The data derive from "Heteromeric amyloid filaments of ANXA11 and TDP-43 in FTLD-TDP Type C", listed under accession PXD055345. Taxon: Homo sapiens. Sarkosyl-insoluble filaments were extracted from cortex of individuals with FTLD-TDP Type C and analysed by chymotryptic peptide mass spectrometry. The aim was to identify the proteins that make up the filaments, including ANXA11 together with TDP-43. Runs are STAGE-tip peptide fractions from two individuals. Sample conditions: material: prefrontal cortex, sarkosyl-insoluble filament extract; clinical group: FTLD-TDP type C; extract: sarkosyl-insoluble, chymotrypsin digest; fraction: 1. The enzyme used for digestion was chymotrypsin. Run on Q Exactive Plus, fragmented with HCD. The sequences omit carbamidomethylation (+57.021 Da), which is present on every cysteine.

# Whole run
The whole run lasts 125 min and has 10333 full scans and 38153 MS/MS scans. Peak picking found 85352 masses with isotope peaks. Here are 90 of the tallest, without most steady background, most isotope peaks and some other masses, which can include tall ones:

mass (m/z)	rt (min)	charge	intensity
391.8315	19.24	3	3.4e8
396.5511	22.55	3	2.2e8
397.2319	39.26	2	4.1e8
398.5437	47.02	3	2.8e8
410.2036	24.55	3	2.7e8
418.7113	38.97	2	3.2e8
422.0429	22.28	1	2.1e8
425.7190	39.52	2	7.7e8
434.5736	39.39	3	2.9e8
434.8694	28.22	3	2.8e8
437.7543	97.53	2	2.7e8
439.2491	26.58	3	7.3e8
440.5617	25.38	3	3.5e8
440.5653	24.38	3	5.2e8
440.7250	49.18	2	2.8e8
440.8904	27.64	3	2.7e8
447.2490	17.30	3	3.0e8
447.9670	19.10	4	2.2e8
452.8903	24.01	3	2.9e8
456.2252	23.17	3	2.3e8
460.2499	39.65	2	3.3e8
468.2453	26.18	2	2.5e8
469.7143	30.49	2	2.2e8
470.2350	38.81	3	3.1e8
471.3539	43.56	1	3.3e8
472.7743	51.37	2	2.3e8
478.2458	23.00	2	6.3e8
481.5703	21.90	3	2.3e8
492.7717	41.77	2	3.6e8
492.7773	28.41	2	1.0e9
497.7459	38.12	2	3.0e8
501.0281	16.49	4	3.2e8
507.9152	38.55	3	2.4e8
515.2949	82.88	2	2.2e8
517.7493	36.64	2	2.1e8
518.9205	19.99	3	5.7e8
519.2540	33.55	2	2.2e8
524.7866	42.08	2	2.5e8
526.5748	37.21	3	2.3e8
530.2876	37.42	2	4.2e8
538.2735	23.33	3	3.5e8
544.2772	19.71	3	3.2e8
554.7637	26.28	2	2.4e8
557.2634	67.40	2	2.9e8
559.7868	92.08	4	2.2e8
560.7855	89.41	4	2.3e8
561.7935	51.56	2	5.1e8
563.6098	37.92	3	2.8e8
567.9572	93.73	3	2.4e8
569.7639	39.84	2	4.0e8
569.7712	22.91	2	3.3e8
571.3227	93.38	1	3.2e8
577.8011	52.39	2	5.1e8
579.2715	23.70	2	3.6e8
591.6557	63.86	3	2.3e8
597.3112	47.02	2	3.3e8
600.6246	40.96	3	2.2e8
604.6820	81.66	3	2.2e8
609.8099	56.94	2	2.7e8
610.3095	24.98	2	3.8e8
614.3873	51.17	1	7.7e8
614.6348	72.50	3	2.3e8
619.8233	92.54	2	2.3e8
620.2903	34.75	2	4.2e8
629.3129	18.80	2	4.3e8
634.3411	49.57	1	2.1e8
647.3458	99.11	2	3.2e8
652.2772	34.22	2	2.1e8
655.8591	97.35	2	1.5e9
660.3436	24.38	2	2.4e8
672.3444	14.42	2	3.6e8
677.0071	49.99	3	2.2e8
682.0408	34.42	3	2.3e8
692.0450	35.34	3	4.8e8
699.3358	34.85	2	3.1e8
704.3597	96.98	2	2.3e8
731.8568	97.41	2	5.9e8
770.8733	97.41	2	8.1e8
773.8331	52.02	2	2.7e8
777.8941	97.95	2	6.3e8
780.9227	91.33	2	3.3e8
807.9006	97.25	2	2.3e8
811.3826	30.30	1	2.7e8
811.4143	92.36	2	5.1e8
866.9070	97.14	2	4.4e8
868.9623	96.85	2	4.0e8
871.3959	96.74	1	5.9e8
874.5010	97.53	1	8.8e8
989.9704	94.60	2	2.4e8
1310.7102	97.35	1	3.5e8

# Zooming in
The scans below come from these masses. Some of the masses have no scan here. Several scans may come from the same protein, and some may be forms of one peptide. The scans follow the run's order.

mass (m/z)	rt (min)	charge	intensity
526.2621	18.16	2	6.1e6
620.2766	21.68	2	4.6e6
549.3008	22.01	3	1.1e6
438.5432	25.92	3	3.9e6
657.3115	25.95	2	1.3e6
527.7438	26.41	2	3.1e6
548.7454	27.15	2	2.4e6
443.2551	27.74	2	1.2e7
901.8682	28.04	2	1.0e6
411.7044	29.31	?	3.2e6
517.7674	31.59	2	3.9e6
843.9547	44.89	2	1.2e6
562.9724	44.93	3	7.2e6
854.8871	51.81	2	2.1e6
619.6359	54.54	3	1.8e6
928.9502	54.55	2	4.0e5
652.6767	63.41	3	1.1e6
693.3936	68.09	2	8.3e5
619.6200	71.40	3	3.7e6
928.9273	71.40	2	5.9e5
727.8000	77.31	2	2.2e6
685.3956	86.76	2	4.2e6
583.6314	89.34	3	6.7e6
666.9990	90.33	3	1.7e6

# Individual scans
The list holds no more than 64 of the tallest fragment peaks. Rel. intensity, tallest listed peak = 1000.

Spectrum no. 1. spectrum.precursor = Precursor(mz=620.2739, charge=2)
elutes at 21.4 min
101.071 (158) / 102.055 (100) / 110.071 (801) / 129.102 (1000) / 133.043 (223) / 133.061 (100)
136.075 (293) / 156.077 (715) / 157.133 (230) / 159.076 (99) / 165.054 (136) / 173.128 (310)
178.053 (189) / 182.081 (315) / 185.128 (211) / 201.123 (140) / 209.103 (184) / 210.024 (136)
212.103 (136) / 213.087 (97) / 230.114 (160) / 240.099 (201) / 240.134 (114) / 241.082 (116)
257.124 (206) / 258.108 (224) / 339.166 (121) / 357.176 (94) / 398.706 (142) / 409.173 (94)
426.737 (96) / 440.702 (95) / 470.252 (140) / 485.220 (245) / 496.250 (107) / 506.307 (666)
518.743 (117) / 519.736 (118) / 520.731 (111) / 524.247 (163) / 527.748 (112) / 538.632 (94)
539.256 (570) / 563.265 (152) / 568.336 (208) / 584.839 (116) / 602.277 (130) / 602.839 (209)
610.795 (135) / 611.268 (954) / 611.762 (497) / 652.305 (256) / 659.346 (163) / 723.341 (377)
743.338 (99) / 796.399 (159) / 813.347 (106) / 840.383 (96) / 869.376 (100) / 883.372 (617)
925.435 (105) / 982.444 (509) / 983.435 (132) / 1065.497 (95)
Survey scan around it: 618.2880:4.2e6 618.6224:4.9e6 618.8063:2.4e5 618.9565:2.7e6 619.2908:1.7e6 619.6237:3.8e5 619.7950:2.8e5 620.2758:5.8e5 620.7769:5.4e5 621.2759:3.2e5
Match: QEVCAQRDAY
Match confidence: 0.99
Competing matches: nothing close
Protein: FK506-binding protein 15 (FKBP15, Q5T1M5)
What each peak is: 101.071 = a1 | 102.055 = imm. E | 133.043 = imm. C(cam) | 136.075 = imm. Y | 182.081 = y1 | 230.114 = a2 | 240.099 = b2-H2O | 241.082 = b2-NH3 | 258.108 = b2 | 339.166 = b3-H2O | 357.176 = b3 | 520.731 = b9-H2O++ | 524.247 = y4 | 611.268 = parent-H2O++ | 611.762 = parent-NH3++ | 652.305 = y5 | 723.341 = y6 | 883.372 = y7 | 982.444 = y8

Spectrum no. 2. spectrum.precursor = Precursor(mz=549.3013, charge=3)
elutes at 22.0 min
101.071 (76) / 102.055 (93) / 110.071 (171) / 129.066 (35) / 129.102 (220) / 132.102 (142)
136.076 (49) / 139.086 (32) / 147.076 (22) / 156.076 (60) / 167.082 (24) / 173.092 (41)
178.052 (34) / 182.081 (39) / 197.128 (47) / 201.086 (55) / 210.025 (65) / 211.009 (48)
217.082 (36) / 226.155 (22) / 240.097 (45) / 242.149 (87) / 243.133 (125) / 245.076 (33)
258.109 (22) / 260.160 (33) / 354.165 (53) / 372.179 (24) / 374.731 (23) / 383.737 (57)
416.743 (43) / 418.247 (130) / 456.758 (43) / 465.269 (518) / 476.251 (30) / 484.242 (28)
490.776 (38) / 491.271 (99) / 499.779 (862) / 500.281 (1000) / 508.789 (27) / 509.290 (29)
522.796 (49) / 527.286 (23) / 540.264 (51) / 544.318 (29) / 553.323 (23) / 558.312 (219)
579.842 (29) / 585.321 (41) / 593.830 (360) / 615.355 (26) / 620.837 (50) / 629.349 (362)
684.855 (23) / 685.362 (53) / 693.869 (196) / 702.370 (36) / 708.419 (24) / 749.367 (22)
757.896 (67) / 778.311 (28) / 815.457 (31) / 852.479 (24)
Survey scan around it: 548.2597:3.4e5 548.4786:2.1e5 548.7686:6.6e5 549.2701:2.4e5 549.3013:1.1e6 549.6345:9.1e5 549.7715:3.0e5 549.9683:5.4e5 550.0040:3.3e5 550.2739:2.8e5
Match: KKTRVSTDQAAAEQL
Match confidence: 0.98
Competing matches: nothing close
Protein: FK506-binding protein 15 (FKBP15, Q5T1M5)
What each peak is: 101.071 = imm. Q | 102.055 = imm. E | 129.102 = b2++ | 132.102 = y1 | 242.149 = y2-H2O | 243.133 = y2-NH3 | 260.160 = y2 | 372.179 = y3-NH3 | 522.796 = b9++ | 558.312 = b10++ | 585.321 = b11-NH3++ | 593.830 = b11++ | 620.837 = b12-NH3++ | 629.349 = b12++ | 685.362 = b13-NH3++ | 693.869 = b13++ | 757.896 = b14++

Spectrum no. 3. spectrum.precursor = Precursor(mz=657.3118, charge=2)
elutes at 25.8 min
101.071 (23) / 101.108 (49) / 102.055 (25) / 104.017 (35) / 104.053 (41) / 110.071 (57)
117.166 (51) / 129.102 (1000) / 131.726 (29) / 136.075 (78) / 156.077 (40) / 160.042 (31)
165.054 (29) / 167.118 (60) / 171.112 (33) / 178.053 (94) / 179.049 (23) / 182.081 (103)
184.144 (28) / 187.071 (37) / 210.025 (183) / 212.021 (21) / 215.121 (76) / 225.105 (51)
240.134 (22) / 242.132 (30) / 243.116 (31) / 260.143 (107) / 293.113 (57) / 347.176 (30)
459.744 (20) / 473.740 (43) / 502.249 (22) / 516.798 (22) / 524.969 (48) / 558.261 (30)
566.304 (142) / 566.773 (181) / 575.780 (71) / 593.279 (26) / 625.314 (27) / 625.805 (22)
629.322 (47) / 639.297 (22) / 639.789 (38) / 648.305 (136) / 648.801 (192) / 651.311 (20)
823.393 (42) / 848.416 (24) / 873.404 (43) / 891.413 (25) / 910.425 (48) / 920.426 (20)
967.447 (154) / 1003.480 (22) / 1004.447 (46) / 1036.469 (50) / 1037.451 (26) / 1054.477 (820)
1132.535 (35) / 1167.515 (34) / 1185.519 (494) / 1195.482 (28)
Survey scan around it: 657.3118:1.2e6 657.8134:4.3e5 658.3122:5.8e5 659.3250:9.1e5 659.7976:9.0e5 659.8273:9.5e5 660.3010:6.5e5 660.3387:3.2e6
Match: KMSGSGRELGEY
Match confidence: 0.99
Competing matches: nothing close
Protein: Aldehyde dehydrogenase, mitochondrial (ALDH2, P05091)
What each peak is: 101.108 = a1 | 102.055 = imm. E | 104.053 = imm. M | 136.075 = imm. Y | 171.112 = LG internal | 182.081 = y1 | 187.071 = GE internal | 242.132 = b2-H2O | 243.116 = b2-NH3 | 260.143 = b2 | 293.113 = y2-H2O | 347.176 = b3 | 473.740 = b9++ | 502.249 = b10++ | 558.261 = b11-NH3++ | 566.773 = b11++ | 648.305 = parent-H2O++ | 648.801 = parent-NH3++ | 823.393 = y7 | 910.425 = y8 | 967.447 = y9 | 1036.469 = y10-H2O | 1037.451 = y10-NH3 | 1054.477 = y10 | 1132.535 = b11 | 1167.515 = y11-H2O | 1185.519 = y11

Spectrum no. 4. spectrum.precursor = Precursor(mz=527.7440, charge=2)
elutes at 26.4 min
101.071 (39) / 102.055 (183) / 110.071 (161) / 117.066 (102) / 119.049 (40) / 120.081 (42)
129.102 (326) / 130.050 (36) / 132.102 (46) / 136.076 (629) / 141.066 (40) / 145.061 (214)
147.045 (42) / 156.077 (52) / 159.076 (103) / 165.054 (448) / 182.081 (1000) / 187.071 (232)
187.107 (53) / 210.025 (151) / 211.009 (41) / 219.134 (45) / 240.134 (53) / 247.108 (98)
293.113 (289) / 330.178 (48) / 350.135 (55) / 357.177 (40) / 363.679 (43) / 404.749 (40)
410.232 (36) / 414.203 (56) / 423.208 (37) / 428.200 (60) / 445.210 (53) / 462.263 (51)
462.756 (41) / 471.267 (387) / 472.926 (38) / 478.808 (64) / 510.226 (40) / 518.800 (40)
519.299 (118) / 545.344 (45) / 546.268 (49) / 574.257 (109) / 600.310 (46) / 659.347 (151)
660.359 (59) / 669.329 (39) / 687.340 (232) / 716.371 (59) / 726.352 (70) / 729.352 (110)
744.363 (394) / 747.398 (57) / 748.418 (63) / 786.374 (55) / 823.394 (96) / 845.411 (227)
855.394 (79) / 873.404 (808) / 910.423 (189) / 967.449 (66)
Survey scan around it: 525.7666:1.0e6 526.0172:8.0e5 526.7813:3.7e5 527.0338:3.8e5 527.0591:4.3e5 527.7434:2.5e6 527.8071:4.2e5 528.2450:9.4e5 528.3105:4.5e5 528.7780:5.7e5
Against scan 3, this peptide measures about 259.14 Da lighter. Shared peaks include scan 3's y1, y7, y8 and y9. Shifted by that mass: that scan's b11 to 873.404 (b9 here).
Match: SGSGRELGEY
Match confidence: 0.99
Competing matches: nothing close
Protein: Aldehyde dehydrogenase, mitochondrial (ALDH2, P05091)
What each peak is: 102.055 = imm. E | 117.066 = a2 | 136.076 = imm. Y | 145.061 = b2 | 159.076 = GE-CO internal | 182.081 = y1 | 187.071 = GE internal | 293.113 = y2-H2O | 350.135 = y3-H2O | 363.679 = b8-H2O++ | 428.200 = b9-H2O++ | 445.210 = b5 | 574.257 = b6 | 659.347 = a7 | 669.329 = b7-H2O | 687.340 = b7 | 716.371 = a8 | 726.352 = b8-H2O | 744.363 = b8 | 823.394 = y7 | 845.411 = a9 | 855.394 = b9-H2O | 873.404 = b9 | 910.423 = y8 | 967.449 = y9

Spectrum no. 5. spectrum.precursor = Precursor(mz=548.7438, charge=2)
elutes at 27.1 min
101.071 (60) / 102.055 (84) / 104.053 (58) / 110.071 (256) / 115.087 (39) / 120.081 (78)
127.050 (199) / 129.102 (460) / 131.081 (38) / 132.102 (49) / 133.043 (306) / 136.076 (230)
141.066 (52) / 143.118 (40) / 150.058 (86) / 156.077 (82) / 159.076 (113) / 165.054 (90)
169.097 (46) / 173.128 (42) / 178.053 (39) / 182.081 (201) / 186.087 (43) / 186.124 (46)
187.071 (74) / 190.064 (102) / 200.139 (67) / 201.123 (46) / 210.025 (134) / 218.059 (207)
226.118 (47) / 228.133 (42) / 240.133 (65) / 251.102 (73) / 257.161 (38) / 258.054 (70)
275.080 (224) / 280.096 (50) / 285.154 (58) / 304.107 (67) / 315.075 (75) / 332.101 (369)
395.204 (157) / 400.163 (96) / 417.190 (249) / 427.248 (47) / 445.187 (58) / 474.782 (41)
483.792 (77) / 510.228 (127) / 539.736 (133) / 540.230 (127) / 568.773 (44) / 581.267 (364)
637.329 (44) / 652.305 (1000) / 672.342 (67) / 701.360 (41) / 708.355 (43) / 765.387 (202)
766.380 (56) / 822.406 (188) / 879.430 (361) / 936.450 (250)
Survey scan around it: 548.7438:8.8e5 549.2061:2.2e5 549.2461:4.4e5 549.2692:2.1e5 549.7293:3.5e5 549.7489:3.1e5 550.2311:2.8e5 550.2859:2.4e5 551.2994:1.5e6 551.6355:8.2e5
Match: CGGGIAADRGY
Match confidence: 0.99
Competing matches: nothing close
Protein: Aldehyde dehydrogenase, mitochondrial (ALDH2, P05091)
What each peak is: 133.043 = a1 | 136.076 = imm. Y | 159.076 = AD-CO internal | 182.081 = y1 | 187.071 = AD internal | 190.064 = a2 | 218.059 = b2 | 228.133 = GGI internal | 275.080 = b3 | 285.154 = GGGI internal | 304.107 = a4 | 332.101 = b4 | 395.204 = y3 | 417.190 = a5 | 445.187 = b5 | 510.228 = y4 | 539.736 = parent-H2O++ | 540.230 = parent-NH3++ | 581.267 = y5 | 652.305 = y6 | 765.387 = y7 | 822.406 = y8 | 879.430 = y9 | 936.450 = y10

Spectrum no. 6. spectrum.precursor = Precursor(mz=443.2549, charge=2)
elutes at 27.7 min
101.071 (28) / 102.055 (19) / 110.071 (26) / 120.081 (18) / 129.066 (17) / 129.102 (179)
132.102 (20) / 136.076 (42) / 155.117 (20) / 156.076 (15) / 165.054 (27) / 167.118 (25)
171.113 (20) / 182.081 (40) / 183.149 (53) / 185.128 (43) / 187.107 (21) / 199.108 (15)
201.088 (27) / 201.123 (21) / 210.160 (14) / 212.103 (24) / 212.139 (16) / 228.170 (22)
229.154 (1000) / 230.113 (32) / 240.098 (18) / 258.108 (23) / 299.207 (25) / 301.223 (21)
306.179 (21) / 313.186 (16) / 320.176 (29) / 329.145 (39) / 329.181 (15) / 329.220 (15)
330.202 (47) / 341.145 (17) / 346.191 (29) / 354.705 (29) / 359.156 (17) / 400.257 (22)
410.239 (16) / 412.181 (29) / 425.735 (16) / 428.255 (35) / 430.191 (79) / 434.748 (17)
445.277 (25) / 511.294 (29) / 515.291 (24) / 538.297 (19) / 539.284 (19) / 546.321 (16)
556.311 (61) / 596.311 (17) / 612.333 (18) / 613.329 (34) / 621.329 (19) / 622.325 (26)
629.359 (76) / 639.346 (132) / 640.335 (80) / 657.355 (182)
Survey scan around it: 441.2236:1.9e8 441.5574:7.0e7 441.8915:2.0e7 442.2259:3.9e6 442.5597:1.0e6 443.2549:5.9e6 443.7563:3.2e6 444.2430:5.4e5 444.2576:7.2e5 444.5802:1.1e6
Match: KVAEQTPL
Match confidence: 0.99
Competing matches: nothing close
Protein: Aldehyde dehydrogenase, mitochondrial (ALDH2, P05091) (or a close relative)
What each peak is: 101.071 = imm. Q | 102.055 = imm. E | 132.102 = y1 | 171.113 = VA internal | 199.108 = TP internal | 201.088 = AE internal | 210.160 = b2-H2O | 212.103 = QT-H2O internal | 228.170 = b2 | 229.154 = y2 | 230.113 = QT internal | 240.098 = EQ-H2O internal | 258.108 = EQ internal | 299.207 = b3 | 320.176 = b6-H2O++ | 329.145 = AEQ internal | 329.181 = b6++ | 330.202 = y3 | 341.145 = EQT-H2O internal | 359.156 = EQT internal | 410.239 = b4-H2O | 430.191 = AEQT internal | 538.297 = b5-H2O | 539.284 = b5-NH3 | 556.311 = b5 | 629.359 = a6 | 639.346 = b6-H2O | 640.335 = b6-NH3 | 657.355 = b6

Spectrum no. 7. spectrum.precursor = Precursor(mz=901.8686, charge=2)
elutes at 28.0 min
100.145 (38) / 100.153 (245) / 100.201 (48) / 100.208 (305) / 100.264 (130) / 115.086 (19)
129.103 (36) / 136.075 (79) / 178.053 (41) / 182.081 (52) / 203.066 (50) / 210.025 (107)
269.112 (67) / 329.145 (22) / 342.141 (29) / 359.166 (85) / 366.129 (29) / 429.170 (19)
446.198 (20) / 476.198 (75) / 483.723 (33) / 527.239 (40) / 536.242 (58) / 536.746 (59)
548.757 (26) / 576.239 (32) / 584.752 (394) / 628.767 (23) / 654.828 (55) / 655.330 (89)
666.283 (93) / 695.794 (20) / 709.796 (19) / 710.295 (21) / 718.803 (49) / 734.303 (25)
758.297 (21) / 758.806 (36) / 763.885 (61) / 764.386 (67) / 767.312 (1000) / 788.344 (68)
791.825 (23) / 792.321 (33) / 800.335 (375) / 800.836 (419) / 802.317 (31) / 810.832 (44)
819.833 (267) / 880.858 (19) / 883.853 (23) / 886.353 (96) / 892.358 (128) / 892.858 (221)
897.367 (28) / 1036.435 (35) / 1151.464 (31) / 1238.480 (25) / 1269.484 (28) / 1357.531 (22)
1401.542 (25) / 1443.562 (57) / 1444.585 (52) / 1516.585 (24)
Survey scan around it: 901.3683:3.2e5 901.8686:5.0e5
Match: SDRSSGGSYRDSYDSY isolated at M+1
Match confidence: 0.99
Competing matches: nothing close
Protein: Cold-inducible RNA-binding protein (CIRBP, Q14011)
What each peak is: 136.075 = imm. Y | 182.081 = y1 | 203.066 = b2 | 269.112 = y2 | 342.141 = b3-NH3 | 359.166 = b3 | 366.129 = y3-H2O | 429.170 = b4-NH3 | 446.198 = b4 | 527.239 = b10++ | 576.239 = b11-NH3++ | 584.752 = b11++ | 709.796 = b13++ | 710.295 = b13++ 13C | 734.303 = b8 | 767.312 = b14++ | 791.825 = y14-NH3++ | 792.321 = y14-NH3++ 13C | 800.335 = y14++ | 800.836 = y14++ 13C | 802.317 = b15-NH3++ | 810.832 = b15++ | 892.358 = parent-H2O++ | 892.858 = parent-NH3++ | 897.367 = b9 | 1036.435 = b10-NH3 | 1151.464 = b11-NH3 | 1443.562 = y13 | 1516.585 = b14-NH3

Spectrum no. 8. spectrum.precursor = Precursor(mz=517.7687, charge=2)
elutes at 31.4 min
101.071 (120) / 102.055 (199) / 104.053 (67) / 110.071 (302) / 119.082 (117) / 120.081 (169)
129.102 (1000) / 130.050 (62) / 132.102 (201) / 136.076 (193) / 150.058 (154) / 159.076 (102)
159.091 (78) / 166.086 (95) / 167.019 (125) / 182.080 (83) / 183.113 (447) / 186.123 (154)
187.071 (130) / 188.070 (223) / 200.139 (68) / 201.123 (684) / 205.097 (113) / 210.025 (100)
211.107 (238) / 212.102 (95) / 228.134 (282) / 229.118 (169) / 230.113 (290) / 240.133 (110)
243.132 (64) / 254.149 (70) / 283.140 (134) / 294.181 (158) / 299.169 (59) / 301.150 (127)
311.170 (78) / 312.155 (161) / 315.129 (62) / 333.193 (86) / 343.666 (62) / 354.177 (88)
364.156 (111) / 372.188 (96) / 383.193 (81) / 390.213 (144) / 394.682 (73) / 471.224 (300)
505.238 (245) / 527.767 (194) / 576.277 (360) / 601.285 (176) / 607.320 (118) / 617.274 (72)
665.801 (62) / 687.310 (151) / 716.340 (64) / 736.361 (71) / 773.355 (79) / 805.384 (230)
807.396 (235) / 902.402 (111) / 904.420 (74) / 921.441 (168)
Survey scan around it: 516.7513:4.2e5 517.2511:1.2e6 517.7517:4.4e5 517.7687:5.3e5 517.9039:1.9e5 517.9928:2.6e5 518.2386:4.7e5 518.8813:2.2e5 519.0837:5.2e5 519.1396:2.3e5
Match: LNAENAQKF
Match confidence: 0.99
Competing matches: nothing close
Protein: Ran-specific GTPase-activating protein (RANBP1, P43487)
What each peak is: 101.071 = imm. Q | 102.055 = imm. E | 120.081 = imm. F | 166.086 = y1 | 200.139 = a2 | 211.107 = b2-NH3 | 228.134 = b2 | 294.181 = y2 | 299.169 = b3 | 607.320 = y5 | 736.361 = y6 | 807.396 = y7 | 904.420 = y8-NH3 | 921.441 = y8

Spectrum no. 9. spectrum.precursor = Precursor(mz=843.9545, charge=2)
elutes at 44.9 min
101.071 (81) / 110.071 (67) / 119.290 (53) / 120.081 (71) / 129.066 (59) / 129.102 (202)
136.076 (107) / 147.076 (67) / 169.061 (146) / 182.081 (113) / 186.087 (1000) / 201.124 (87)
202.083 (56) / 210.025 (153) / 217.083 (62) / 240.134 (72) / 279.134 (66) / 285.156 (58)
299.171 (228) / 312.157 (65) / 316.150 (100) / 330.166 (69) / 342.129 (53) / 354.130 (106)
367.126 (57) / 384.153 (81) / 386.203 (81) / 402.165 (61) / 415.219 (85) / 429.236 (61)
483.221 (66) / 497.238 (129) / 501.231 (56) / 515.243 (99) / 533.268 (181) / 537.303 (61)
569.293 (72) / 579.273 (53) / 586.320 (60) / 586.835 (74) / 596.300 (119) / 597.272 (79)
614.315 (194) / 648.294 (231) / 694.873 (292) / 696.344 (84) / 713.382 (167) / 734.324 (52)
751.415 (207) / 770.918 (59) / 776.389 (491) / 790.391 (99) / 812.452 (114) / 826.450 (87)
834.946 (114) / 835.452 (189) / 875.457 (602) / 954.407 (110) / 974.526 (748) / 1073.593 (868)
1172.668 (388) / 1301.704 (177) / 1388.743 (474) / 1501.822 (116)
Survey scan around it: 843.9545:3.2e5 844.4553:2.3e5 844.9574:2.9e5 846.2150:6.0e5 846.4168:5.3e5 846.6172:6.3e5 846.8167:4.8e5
Match: GQISEVVVVKDRETQ
Match confidence: 0.99
Competing matches: nothing close
Protein: Cold-inducible RNA-binding protein (CIRBP, Q14011)
What each peak is: 101.071 = imm. Q | 129.066 = y1-H2O | 147.076 = y1 | 169.061 = b2-NH3 | 186.087 = b2 | 201.124 = IS internal | 217.083 = SE internal | 299.171 = b3 | 312.157 = ISE-H2O internal | 316.150 = SEV internal | 330.166 = ISE internal | 386.203 = b4 | 415.219 = SEVV internal | 429.236 = ISEV internal | 497.238 = b5-H2O | 515.243 = b5 | 533.268 = y4 | 537.303 = y9++ | 586.320 = a6 | 586.835 = y10++ | 596.300 = b6-H2O | 614.315 = b6 | 648.294 = y5 | 694.873 = y12++ | 713.382 = b7 | 751.415 = y13++ | 770.918 = b14++ | 776.389 = y6 | 812.452 = b8 | 834.946 = parent-H2O++ | 835.452 = parent-H2O++ 13C | 875.457 = y7 | 974.526 = y8 | 1073.593 = y9 | 1172.668 = y10 | 1301.704 = y11 | 1388.743 = y12 | 1501.822 = y13

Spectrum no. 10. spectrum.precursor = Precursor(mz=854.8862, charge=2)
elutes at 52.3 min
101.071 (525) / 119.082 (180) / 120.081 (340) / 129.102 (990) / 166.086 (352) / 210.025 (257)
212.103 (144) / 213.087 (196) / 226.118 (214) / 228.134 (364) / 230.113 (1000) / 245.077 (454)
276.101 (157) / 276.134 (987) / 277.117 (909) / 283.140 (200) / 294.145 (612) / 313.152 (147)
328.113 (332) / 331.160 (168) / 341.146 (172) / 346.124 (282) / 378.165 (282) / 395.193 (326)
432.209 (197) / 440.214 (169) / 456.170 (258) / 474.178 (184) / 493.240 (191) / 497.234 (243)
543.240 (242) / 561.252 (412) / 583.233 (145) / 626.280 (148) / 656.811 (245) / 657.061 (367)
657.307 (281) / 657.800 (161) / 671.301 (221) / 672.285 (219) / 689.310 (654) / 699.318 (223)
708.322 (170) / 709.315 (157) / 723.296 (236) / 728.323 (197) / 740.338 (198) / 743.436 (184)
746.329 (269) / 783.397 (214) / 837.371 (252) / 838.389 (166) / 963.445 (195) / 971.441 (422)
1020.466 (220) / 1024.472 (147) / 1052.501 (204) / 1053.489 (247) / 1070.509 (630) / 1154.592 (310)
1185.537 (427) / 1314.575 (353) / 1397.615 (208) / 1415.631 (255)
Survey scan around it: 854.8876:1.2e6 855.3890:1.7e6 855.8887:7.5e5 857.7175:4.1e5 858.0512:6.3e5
Match: DSKTEQGPQVDETQF
Match confidence: 0.99
Competing matches: nothing close
Protein: Aldehyde dehydrogenase, mitochondrial (ALDH2, P05091)
What each peak is: 101.071 = imm. Q | 120.081 = imm. F | 166.086 = y1 | 212.103 = TQ-H2O internal | 226.118 = PQ internal | 228.134 = QV internal | 230.113 = TQ internal | 245.077 = DE internal | 276.134 = y2-H2O | 277.117 = y2-NH3 | 283.140 = QGP internal | 294.145 = y2 | 313.152 = b3-H2O | 328.113 = DET-H2O internal | 331.160 = b3 | 346.124 = DET internal | 378.165 = y3-NH3 | 395.193 = y3 | 432.209 = b4 | 440.214 = PQVD internal | 543.240 = b5-H2O | 561.252 = b5 | 657.800 = b12++ | 671.301 = b6-H2O | 672.285 = b6-NH3 | 689.310 = b6 | 699.318 = b13-H2O++ | 708.322 = b13++ | 728.323 = b7-H2O | 746.329 = b7 | 963.445 = y8 | 971.441 = b9 | 1020.466 = y9 | 1052.501 = b10-H2O | 1053.489 = b10-NH3 | 1070.509 = b10 | 1185.537 = b11 | 1314.575 = b12 | 1397.615 = b13-H2O | 1415.631 = b13

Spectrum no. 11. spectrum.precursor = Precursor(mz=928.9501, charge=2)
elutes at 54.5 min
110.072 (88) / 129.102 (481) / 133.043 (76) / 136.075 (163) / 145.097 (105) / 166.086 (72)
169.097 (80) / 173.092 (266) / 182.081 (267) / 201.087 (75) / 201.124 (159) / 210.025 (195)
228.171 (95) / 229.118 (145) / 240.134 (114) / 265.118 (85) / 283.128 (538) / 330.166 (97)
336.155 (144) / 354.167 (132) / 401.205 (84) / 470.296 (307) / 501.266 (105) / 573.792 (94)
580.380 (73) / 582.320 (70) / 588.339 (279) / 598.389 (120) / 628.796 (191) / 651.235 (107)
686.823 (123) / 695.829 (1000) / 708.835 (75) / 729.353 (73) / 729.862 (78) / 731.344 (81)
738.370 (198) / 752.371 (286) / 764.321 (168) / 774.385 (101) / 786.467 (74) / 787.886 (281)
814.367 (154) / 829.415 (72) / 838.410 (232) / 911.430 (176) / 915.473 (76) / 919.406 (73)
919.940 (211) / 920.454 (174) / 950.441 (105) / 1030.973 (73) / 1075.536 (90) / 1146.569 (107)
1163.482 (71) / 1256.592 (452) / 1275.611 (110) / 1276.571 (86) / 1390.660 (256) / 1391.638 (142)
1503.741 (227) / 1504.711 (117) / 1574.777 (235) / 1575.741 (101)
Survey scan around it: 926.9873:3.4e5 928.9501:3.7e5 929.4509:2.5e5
Match: VKEKLSTCEAEDIATY
Match confidence: 0.98
Competing matches: nothing close
Protein: Small ribosomal subunit protein mS27 (MRPS27, Q92552)
What each peak is: 133.043 = imm. C(cam) | 136.075 = imm. Y | 145.097 = AT-CO internal | 173.092 = AT internal | 182.081 = y1 | 201.087 = EA internal | 201.124 = LS internal | 228.171 = b2 | 229.118 = DI internal | 265.118 = y2-H2O | 283.128 = y2 | 336.155 = y3-H2O | 354.167 = y3 | 401.205 = DIAT internal | 573.792 = b10++ | 580.380 = b5-H2O | 598.389 = b5 | 686.823 = b12-H2O++ | 695.829 = b12++ | 752.371 = b13++ | 786.467 = b7 | 787.886 = b14++ | 829.415 = b15-H2O++ | 838.410 = b15++ | 919.940 = parent-H2O++ | 920.454 = parent-NH3++ | 1075.536 = b9 | 1146.569 = b10 | 1275.611 = b11 | 1390.660 = b12 | 1503.741 = b13 | 1574.777 = b14

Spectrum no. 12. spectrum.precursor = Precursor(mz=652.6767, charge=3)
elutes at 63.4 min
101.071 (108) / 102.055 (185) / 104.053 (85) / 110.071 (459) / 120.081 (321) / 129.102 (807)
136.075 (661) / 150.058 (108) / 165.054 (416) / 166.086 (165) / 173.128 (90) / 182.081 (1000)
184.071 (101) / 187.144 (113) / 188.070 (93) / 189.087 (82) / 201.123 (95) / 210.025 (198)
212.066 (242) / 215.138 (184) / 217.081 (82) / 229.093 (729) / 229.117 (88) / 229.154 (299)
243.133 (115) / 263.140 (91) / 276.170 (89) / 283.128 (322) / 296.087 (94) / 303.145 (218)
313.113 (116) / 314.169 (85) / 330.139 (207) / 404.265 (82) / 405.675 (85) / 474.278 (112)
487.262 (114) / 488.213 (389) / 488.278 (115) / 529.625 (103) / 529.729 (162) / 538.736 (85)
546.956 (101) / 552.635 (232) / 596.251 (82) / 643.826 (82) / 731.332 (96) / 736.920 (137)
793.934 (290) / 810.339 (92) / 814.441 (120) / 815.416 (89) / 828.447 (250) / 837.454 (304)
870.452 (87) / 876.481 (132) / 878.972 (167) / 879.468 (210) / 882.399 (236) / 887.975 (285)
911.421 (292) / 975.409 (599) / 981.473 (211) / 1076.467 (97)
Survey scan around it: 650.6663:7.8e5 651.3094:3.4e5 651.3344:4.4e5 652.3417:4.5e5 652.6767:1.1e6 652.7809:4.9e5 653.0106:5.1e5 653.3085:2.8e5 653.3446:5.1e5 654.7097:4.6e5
Match: KFKTIEEVVGRANNSTY
Match confidence: 0.99
Competing matches: nothing close
Protein: Aldehyde dehydrogenase, mitochondrial (ALDH2, P05091)
What each peak is: 102.055 = imm. E | 120.081 = imm. F | 136.075 = imm. Y | 182.081 = y1 | 276.170 = b2 | 283.128 = y2 | 404.265 = b3 | 488.278 = b8++ | 736.920 = b13++ | 793.934 = b14++ | 828.447 = b15-H2O++ | 837.454 = b15++ | 876.481 = b7 | 878.972 = b16-H2O++ | 879.468 = b16-NH3++ | 882.399 = y8 | 887.975 = b16++ | 981.473 = y9

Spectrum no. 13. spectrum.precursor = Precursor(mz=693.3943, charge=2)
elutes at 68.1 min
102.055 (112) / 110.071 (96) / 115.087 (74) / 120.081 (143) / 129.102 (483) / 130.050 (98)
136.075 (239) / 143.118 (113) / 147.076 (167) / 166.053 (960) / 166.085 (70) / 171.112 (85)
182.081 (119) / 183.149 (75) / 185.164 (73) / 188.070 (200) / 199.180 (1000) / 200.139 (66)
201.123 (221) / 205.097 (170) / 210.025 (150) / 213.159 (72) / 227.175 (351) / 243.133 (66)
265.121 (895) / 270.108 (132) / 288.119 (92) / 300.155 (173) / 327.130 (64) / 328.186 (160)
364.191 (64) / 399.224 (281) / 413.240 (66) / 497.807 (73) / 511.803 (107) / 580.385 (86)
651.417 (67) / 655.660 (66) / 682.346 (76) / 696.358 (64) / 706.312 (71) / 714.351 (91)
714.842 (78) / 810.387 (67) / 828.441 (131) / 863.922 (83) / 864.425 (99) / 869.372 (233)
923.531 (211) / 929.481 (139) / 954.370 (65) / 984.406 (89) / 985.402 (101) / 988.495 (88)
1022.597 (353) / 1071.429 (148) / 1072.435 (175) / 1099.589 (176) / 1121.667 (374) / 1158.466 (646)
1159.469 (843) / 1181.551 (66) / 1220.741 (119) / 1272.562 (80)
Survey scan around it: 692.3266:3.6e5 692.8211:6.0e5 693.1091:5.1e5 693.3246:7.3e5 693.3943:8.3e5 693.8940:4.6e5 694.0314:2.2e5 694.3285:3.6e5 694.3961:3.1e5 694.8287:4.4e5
Match: KLGPALATGNVVVM(ox)
Match confidence: 0.90
Competing matches: nothing close
Protein: Aldehyde dehydrogenase, mitochondrial (ALDH2, P05091)
What each peak is: 102.055 = y1-CH4SO | 166.053 = y1 | 201.123 = y2-CH4SO | 265.121 = y2 | 364.191 = y3 | 511.803 = b11++ | 580.385 = b6 | 651.417 = b7 | 923.531 = b10 | 1022.597 = b11 | 1121.667 = b12 | 1220.741 = b13

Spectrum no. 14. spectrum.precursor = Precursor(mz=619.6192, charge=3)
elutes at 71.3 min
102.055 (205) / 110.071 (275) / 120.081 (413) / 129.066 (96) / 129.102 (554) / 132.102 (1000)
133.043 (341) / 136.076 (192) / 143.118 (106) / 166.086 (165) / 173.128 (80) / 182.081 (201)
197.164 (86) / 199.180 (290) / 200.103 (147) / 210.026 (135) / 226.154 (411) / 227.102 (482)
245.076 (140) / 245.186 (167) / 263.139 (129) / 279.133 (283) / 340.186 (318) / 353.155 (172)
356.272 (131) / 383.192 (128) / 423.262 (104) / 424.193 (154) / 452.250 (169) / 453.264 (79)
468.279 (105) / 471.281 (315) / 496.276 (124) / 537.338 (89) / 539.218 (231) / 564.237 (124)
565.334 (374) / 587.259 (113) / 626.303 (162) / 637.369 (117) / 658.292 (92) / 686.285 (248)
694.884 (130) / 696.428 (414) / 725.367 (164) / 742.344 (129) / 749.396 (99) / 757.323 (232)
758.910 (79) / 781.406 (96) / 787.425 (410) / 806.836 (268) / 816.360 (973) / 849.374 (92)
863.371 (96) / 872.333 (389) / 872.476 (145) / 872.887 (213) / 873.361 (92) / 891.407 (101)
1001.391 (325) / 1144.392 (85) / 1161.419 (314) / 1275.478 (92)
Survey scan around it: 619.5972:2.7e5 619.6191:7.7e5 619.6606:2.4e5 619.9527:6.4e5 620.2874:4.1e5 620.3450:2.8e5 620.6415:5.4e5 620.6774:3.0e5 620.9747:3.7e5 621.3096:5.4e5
Match: NTHADFADECPKPELL
Match confidence: 0.99
Competing matches: nothing close
Protein: Ran-specific GTPase-activating protein (RANBP1, P43487)
What each peak is: 102.055 = imm. E | 110.071 = imm. H | 120.081 = imm. F | 132.102 = y1 | 133.043 = imm. C(cam) | 245.186 = y2 | 340.186 = PEL internal | 353.155 = b3 | 424.193 = b4 | 452.250 = PKPE internal | 453.264 = y4-H2O | 468.279 = KPEL internal | 471.281 = y4 | 539.218 = b5 | 565.334 = PKPEL internal | 658.292 = a6 | 686.285 = b6 | 696.428 = y6 | 757.323 = b7 | 806.836 = b14++ | 863.371 = b15++ | 1001.391 = b9 | 1144.392 = b10-NH3 | 1161.419 = b10

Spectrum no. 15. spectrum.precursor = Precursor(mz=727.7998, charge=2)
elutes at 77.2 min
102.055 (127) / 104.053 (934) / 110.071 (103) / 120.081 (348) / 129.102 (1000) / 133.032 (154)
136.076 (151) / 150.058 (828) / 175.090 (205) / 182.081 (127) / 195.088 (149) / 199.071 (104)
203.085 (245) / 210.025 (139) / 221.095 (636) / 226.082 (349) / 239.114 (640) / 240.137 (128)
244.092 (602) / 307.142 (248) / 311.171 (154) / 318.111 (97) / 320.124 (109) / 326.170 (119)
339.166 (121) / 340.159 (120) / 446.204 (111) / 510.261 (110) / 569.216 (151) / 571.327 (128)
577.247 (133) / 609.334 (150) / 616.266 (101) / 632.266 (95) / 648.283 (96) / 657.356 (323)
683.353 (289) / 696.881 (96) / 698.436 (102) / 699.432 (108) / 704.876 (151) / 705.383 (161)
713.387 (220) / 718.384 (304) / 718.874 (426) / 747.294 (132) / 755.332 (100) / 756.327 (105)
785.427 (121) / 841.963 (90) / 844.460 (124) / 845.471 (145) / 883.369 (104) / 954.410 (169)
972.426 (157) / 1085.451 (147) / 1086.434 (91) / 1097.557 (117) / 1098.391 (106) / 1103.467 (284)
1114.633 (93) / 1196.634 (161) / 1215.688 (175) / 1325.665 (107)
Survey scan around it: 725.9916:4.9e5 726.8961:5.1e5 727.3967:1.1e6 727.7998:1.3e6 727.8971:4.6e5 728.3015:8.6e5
Match: ENIDDAKDAMMAM
Match confidence: 0.90
Competing matches: nothing close
Protein: Cold-inducible RNA-binding protein (CIRBP, Q14011)
What each peak is: 102.055 = a1 | 104.053 = imm. M | 150.058 = y1 | 203.085 = y2-H2O | 221.095 = y2 | 226.082 = b2-H2O | 244.092 = b2 | 318.111 = DAM internal | 339.166 = b3-H2O | 446.204 = KDAM internal | 569.216 = b5-H2O | 883.369 = b8-H2O | 954.410 = b9-H2O | 972.426 = b9 | 1085.451 = b10-H2O | 1086.434 = b10-NH3 | 1103.467 = b10

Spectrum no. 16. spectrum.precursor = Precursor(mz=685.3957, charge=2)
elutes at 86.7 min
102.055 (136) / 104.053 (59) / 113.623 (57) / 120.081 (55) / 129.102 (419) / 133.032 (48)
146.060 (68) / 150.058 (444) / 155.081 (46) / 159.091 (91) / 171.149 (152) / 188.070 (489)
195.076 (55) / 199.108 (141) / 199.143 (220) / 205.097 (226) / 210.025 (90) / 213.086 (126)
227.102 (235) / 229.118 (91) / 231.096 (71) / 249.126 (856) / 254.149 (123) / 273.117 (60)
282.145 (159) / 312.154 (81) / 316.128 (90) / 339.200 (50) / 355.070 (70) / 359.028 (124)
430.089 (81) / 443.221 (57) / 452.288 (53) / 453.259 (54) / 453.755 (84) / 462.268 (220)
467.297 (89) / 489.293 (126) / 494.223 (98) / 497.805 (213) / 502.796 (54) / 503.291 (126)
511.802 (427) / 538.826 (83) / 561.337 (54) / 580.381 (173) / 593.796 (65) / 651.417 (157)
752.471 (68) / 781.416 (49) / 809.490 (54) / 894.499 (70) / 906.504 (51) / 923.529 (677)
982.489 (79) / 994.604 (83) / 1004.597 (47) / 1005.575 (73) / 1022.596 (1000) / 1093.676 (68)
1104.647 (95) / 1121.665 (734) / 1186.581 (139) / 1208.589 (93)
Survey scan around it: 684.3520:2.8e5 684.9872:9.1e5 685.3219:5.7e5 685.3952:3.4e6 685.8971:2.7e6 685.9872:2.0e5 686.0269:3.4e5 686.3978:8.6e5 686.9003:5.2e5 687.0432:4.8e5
Compared with scan 13, this peptide measures about 16.00 Da lighter. Shared peaks include that scan's b6, b7, b10, b11, b11++ and b12. Shifted by that mass: that scan's y1 to 150.058, y2 to 249.126.
Match: KLGPALATGNVVVM
Match confidence: 0.99
Competing matches: nothing close
Protein: Aldehyde dehydrogenase, mitochondrial (ALDH2, P05091)
What each peak is: 104.053 = imm. M | 150.058 = y1 | 155.081 = GP internal | 171.149 = VV-CO internal | 199.143 = VV internal | 249.126 = y2 | 273.117 = TGN internal | 339.200 = LGPA internal | 453.259 = b10-H2O++ | 453.755 = b10-NH3++ | 462.268 = b10++ | 467.297 = b5 | 502.796 = b11-H2O++ | 503.291 = b11-NH3++ | 511.802 = b11++ | 561.337 = b12++ | 580.381 = b6 | 651.417 = b7 | 752.471 = b8 | 809.490 = b9 | 906.504 = b10-NH3 | 923.529 = b10 | 994.604 = a11 | 1005.575 = b11-NH3 | 1022.596 = b11 | 1093.676 = a12 | 1104.647 = b12-NH3 | 1121.665 = b12

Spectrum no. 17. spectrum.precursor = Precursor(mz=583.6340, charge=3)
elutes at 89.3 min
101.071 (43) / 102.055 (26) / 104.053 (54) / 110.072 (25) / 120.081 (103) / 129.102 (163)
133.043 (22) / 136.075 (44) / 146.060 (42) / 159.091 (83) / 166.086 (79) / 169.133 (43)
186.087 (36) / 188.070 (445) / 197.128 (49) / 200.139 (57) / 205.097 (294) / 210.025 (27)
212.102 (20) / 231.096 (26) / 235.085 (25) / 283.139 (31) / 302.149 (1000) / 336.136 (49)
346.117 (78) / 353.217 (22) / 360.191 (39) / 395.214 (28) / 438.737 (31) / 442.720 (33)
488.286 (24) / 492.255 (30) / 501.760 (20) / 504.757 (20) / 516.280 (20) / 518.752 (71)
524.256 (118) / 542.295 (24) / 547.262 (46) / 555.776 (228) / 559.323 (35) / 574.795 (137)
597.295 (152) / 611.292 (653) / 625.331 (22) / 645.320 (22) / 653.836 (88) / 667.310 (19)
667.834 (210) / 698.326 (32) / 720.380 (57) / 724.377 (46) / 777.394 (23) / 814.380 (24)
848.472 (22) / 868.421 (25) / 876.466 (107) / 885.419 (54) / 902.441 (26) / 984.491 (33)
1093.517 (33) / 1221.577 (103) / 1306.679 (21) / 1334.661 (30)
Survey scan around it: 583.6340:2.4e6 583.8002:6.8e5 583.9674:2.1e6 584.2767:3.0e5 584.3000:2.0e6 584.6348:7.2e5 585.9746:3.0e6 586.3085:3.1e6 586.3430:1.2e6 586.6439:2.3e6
Match: TRHEPVGVCGQIIPW
Match confidence: 0.99
Competing matches: nothing close
Protein: Aldehyde dehydrogenase, mitochondrial (ALDH2, P05091) (or a close relative)
What each peak is: 101.071 = imm. Q | 102.055 = imm. E | 110.072 = imm. H | 133.043 = imm. C(cam) | 159.091 = imm. W | 169.133 = PV-CO internal | 186.087 = GQ internal | 197.128 = PV internal | 205.097 = y1 | 302.149 = y2 | 346.117 = CGQ internal | 353.217 = PVGV internal | 395.214 = b3 | 438.737 = b8++ | 518.752 = b9++ | 524.256 = b4 | 547.262 = b10++ | 611.292 = b11++ | 667.834 = b12++ | 720.380 = b6 | 724.377 = b13++ | 777.394 = b7 | 848.472 = a8 | 876.466 = b8 | 1093.517 = b10 | 1221.577 = b11 | 1334.661 = b12

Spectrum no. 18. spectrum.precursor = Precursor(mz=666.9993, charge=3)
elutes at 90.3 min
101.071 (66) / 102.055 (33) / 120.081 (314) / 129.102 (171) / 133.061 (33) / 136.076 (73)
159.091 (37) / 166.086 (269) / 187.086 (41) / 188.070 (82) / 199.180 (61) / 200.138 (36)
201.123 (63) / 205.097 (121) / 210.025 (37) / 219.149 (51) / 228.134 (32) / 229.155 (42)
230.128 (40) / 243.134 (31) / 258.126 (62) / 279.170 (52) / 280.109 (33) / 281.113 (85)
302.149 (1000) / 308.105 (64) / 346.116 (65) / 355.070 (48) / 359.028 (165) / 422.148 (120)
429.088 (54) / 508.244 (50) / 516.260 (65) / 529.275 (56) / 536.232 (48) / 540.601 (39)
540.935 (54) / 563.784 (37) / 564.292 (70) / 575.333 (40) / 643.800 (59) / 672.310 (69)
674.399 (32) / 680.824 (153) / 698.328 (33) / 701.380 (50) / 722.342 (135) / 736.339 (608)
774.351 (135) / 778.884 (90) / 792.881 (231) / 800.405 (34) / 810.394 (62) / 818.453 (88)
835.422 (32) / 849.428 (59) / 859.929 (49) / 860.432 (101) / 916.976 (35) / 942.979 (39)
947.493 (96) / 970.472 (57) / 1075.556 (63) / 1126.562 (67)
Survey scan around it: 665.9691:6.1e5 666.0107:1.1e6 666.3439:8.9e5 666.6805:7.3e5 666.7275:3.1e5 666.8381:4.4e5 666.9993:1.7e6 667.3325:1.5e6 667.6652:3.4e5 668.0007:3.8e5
Against scan 17, the neutral mass is about 250.10 Da heavier. Recurring here: scan 17's y1 and y2. Shifted by that mass, divided by the ion's charge: scan 17's b4 to 774.351 (b6 here), b6 to 970.472 (b8 here), b8 to 1126.562 (b10 here), b8++ to 563.784 (b10++ here), b9++ to 643.800 (b11++ here).
Match: SYTRHEPVGVCGQIIPW
Match confidence: 0.99
Competing matches: nothing close
Protein: Aldehyde dehydrogenase, mitochondrial (ALDH2, P05091)
What each peak is: 101.071 = imm. Q | 102.055 = imm. E | 136.076 = imm. Y | 159.091 = imm. W | 187.086 = y1-H2O | 205.097 = y1 | 302.149 = y2 | 346.116 = CGQ internal | 563.784 = b10++ | 643.800 = b11++ | 672.310 = b12++ | 736.339 = b13++ | 774.351 = b6 | 792.881 = b14++ | 849.428 = b15++ | 970.472 = b8 | 1126.562 = b10

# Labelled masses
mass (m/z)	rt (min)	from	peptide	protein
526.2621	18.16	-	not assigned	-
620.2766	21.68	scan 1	QEVCAQRDAY	FKBP15
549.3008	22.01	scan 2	KKTRVSTDQAAAEQL	FKBP15
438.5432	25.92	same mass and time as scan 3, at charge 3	KMSGSGRELGEY	ALDH2
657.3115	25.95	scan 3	KMSGSGRELGEY	ALDH2
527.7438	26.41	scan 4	SGSGRELGEY	ALDH2
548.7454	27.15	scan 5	CGGGIAADRGY	ALDH2
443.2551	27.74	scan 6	KVAEQTPL	ALDH2 (or a close relative)
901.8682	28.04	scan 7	SDRSSGGSYRDSYDSY isolated at M+1	CIRBP
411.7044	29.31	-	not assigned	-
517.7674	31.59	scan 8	LNAENAQKF	RANBP1
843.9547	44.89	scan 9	GQISEVVVVKDRETQ	CIRBP
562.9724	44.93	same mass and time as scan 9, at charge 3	GQISEVVVVKDRETQ	CIRBP
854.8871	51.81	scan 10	DSKTEQGPQVDETQF	ALDH2
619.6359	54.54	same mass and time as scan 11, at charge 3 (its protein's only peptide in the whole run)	VKEKLSTCEAEDIATY	MRPS27 (rests on one peptide)
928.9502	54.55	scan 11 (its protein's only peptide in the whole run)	VKEKLSTCEAEDIATY	MRPS27 (rests on one peptide)
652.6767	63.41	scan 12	KFKTIEEVVGRANNSTY	ALDH2
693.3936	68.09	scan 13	KLGPALATGNVVVM(ox)	ALDH2
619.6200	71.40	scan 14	NTHADFADECPKPELL	RANBP1
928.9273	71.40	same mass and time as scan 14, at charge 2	NTHADFADECPKPELL	RANBP1
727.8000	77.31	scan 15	ENIDDAKDAMMAM	CIRBP
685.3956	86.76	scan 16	KLGPALATGNVVVM	ALDH2
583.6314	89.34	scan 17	TRHEPVGVCGQIIPW	ALDH2 (or a close relative)
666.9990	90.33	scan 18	SYTRHEPVGVCGQIIPW	ALDH2

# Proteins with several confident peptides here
- Scans 1 and 2: 2 peptides of FK506-binding protein 15 (FKBP15, Q5T1M5). These scans cover residues 780-794 and 825-834 of its 1219 residues.
- Scans 3, 4, 5, 6, 10, 12, 13, 16, 17 and 18: 9 peptides of Aldehyde dehydrogenase, mitochondrial (ALDH2, P05091). These scans cover residues 169-185, 195-216, 353-367, 386-396, 426-442 and 486-497 of its 517 residues. 2 of the peptides could also come from a close relative.
- Scans 7, 9 and 15: 3 peptides of Cold-inducible RNA-binding protein (CIRBP, Q14011). These scans cover residues 30-44, 55-67 and 152-167 of its 172 residues.
- Scans 8 and 14: 2 peptides of Ran-specific GTPase-activating protein (RANBP1, P43487). These scans cover residues 123-138 and 143-151 of its 201 residues.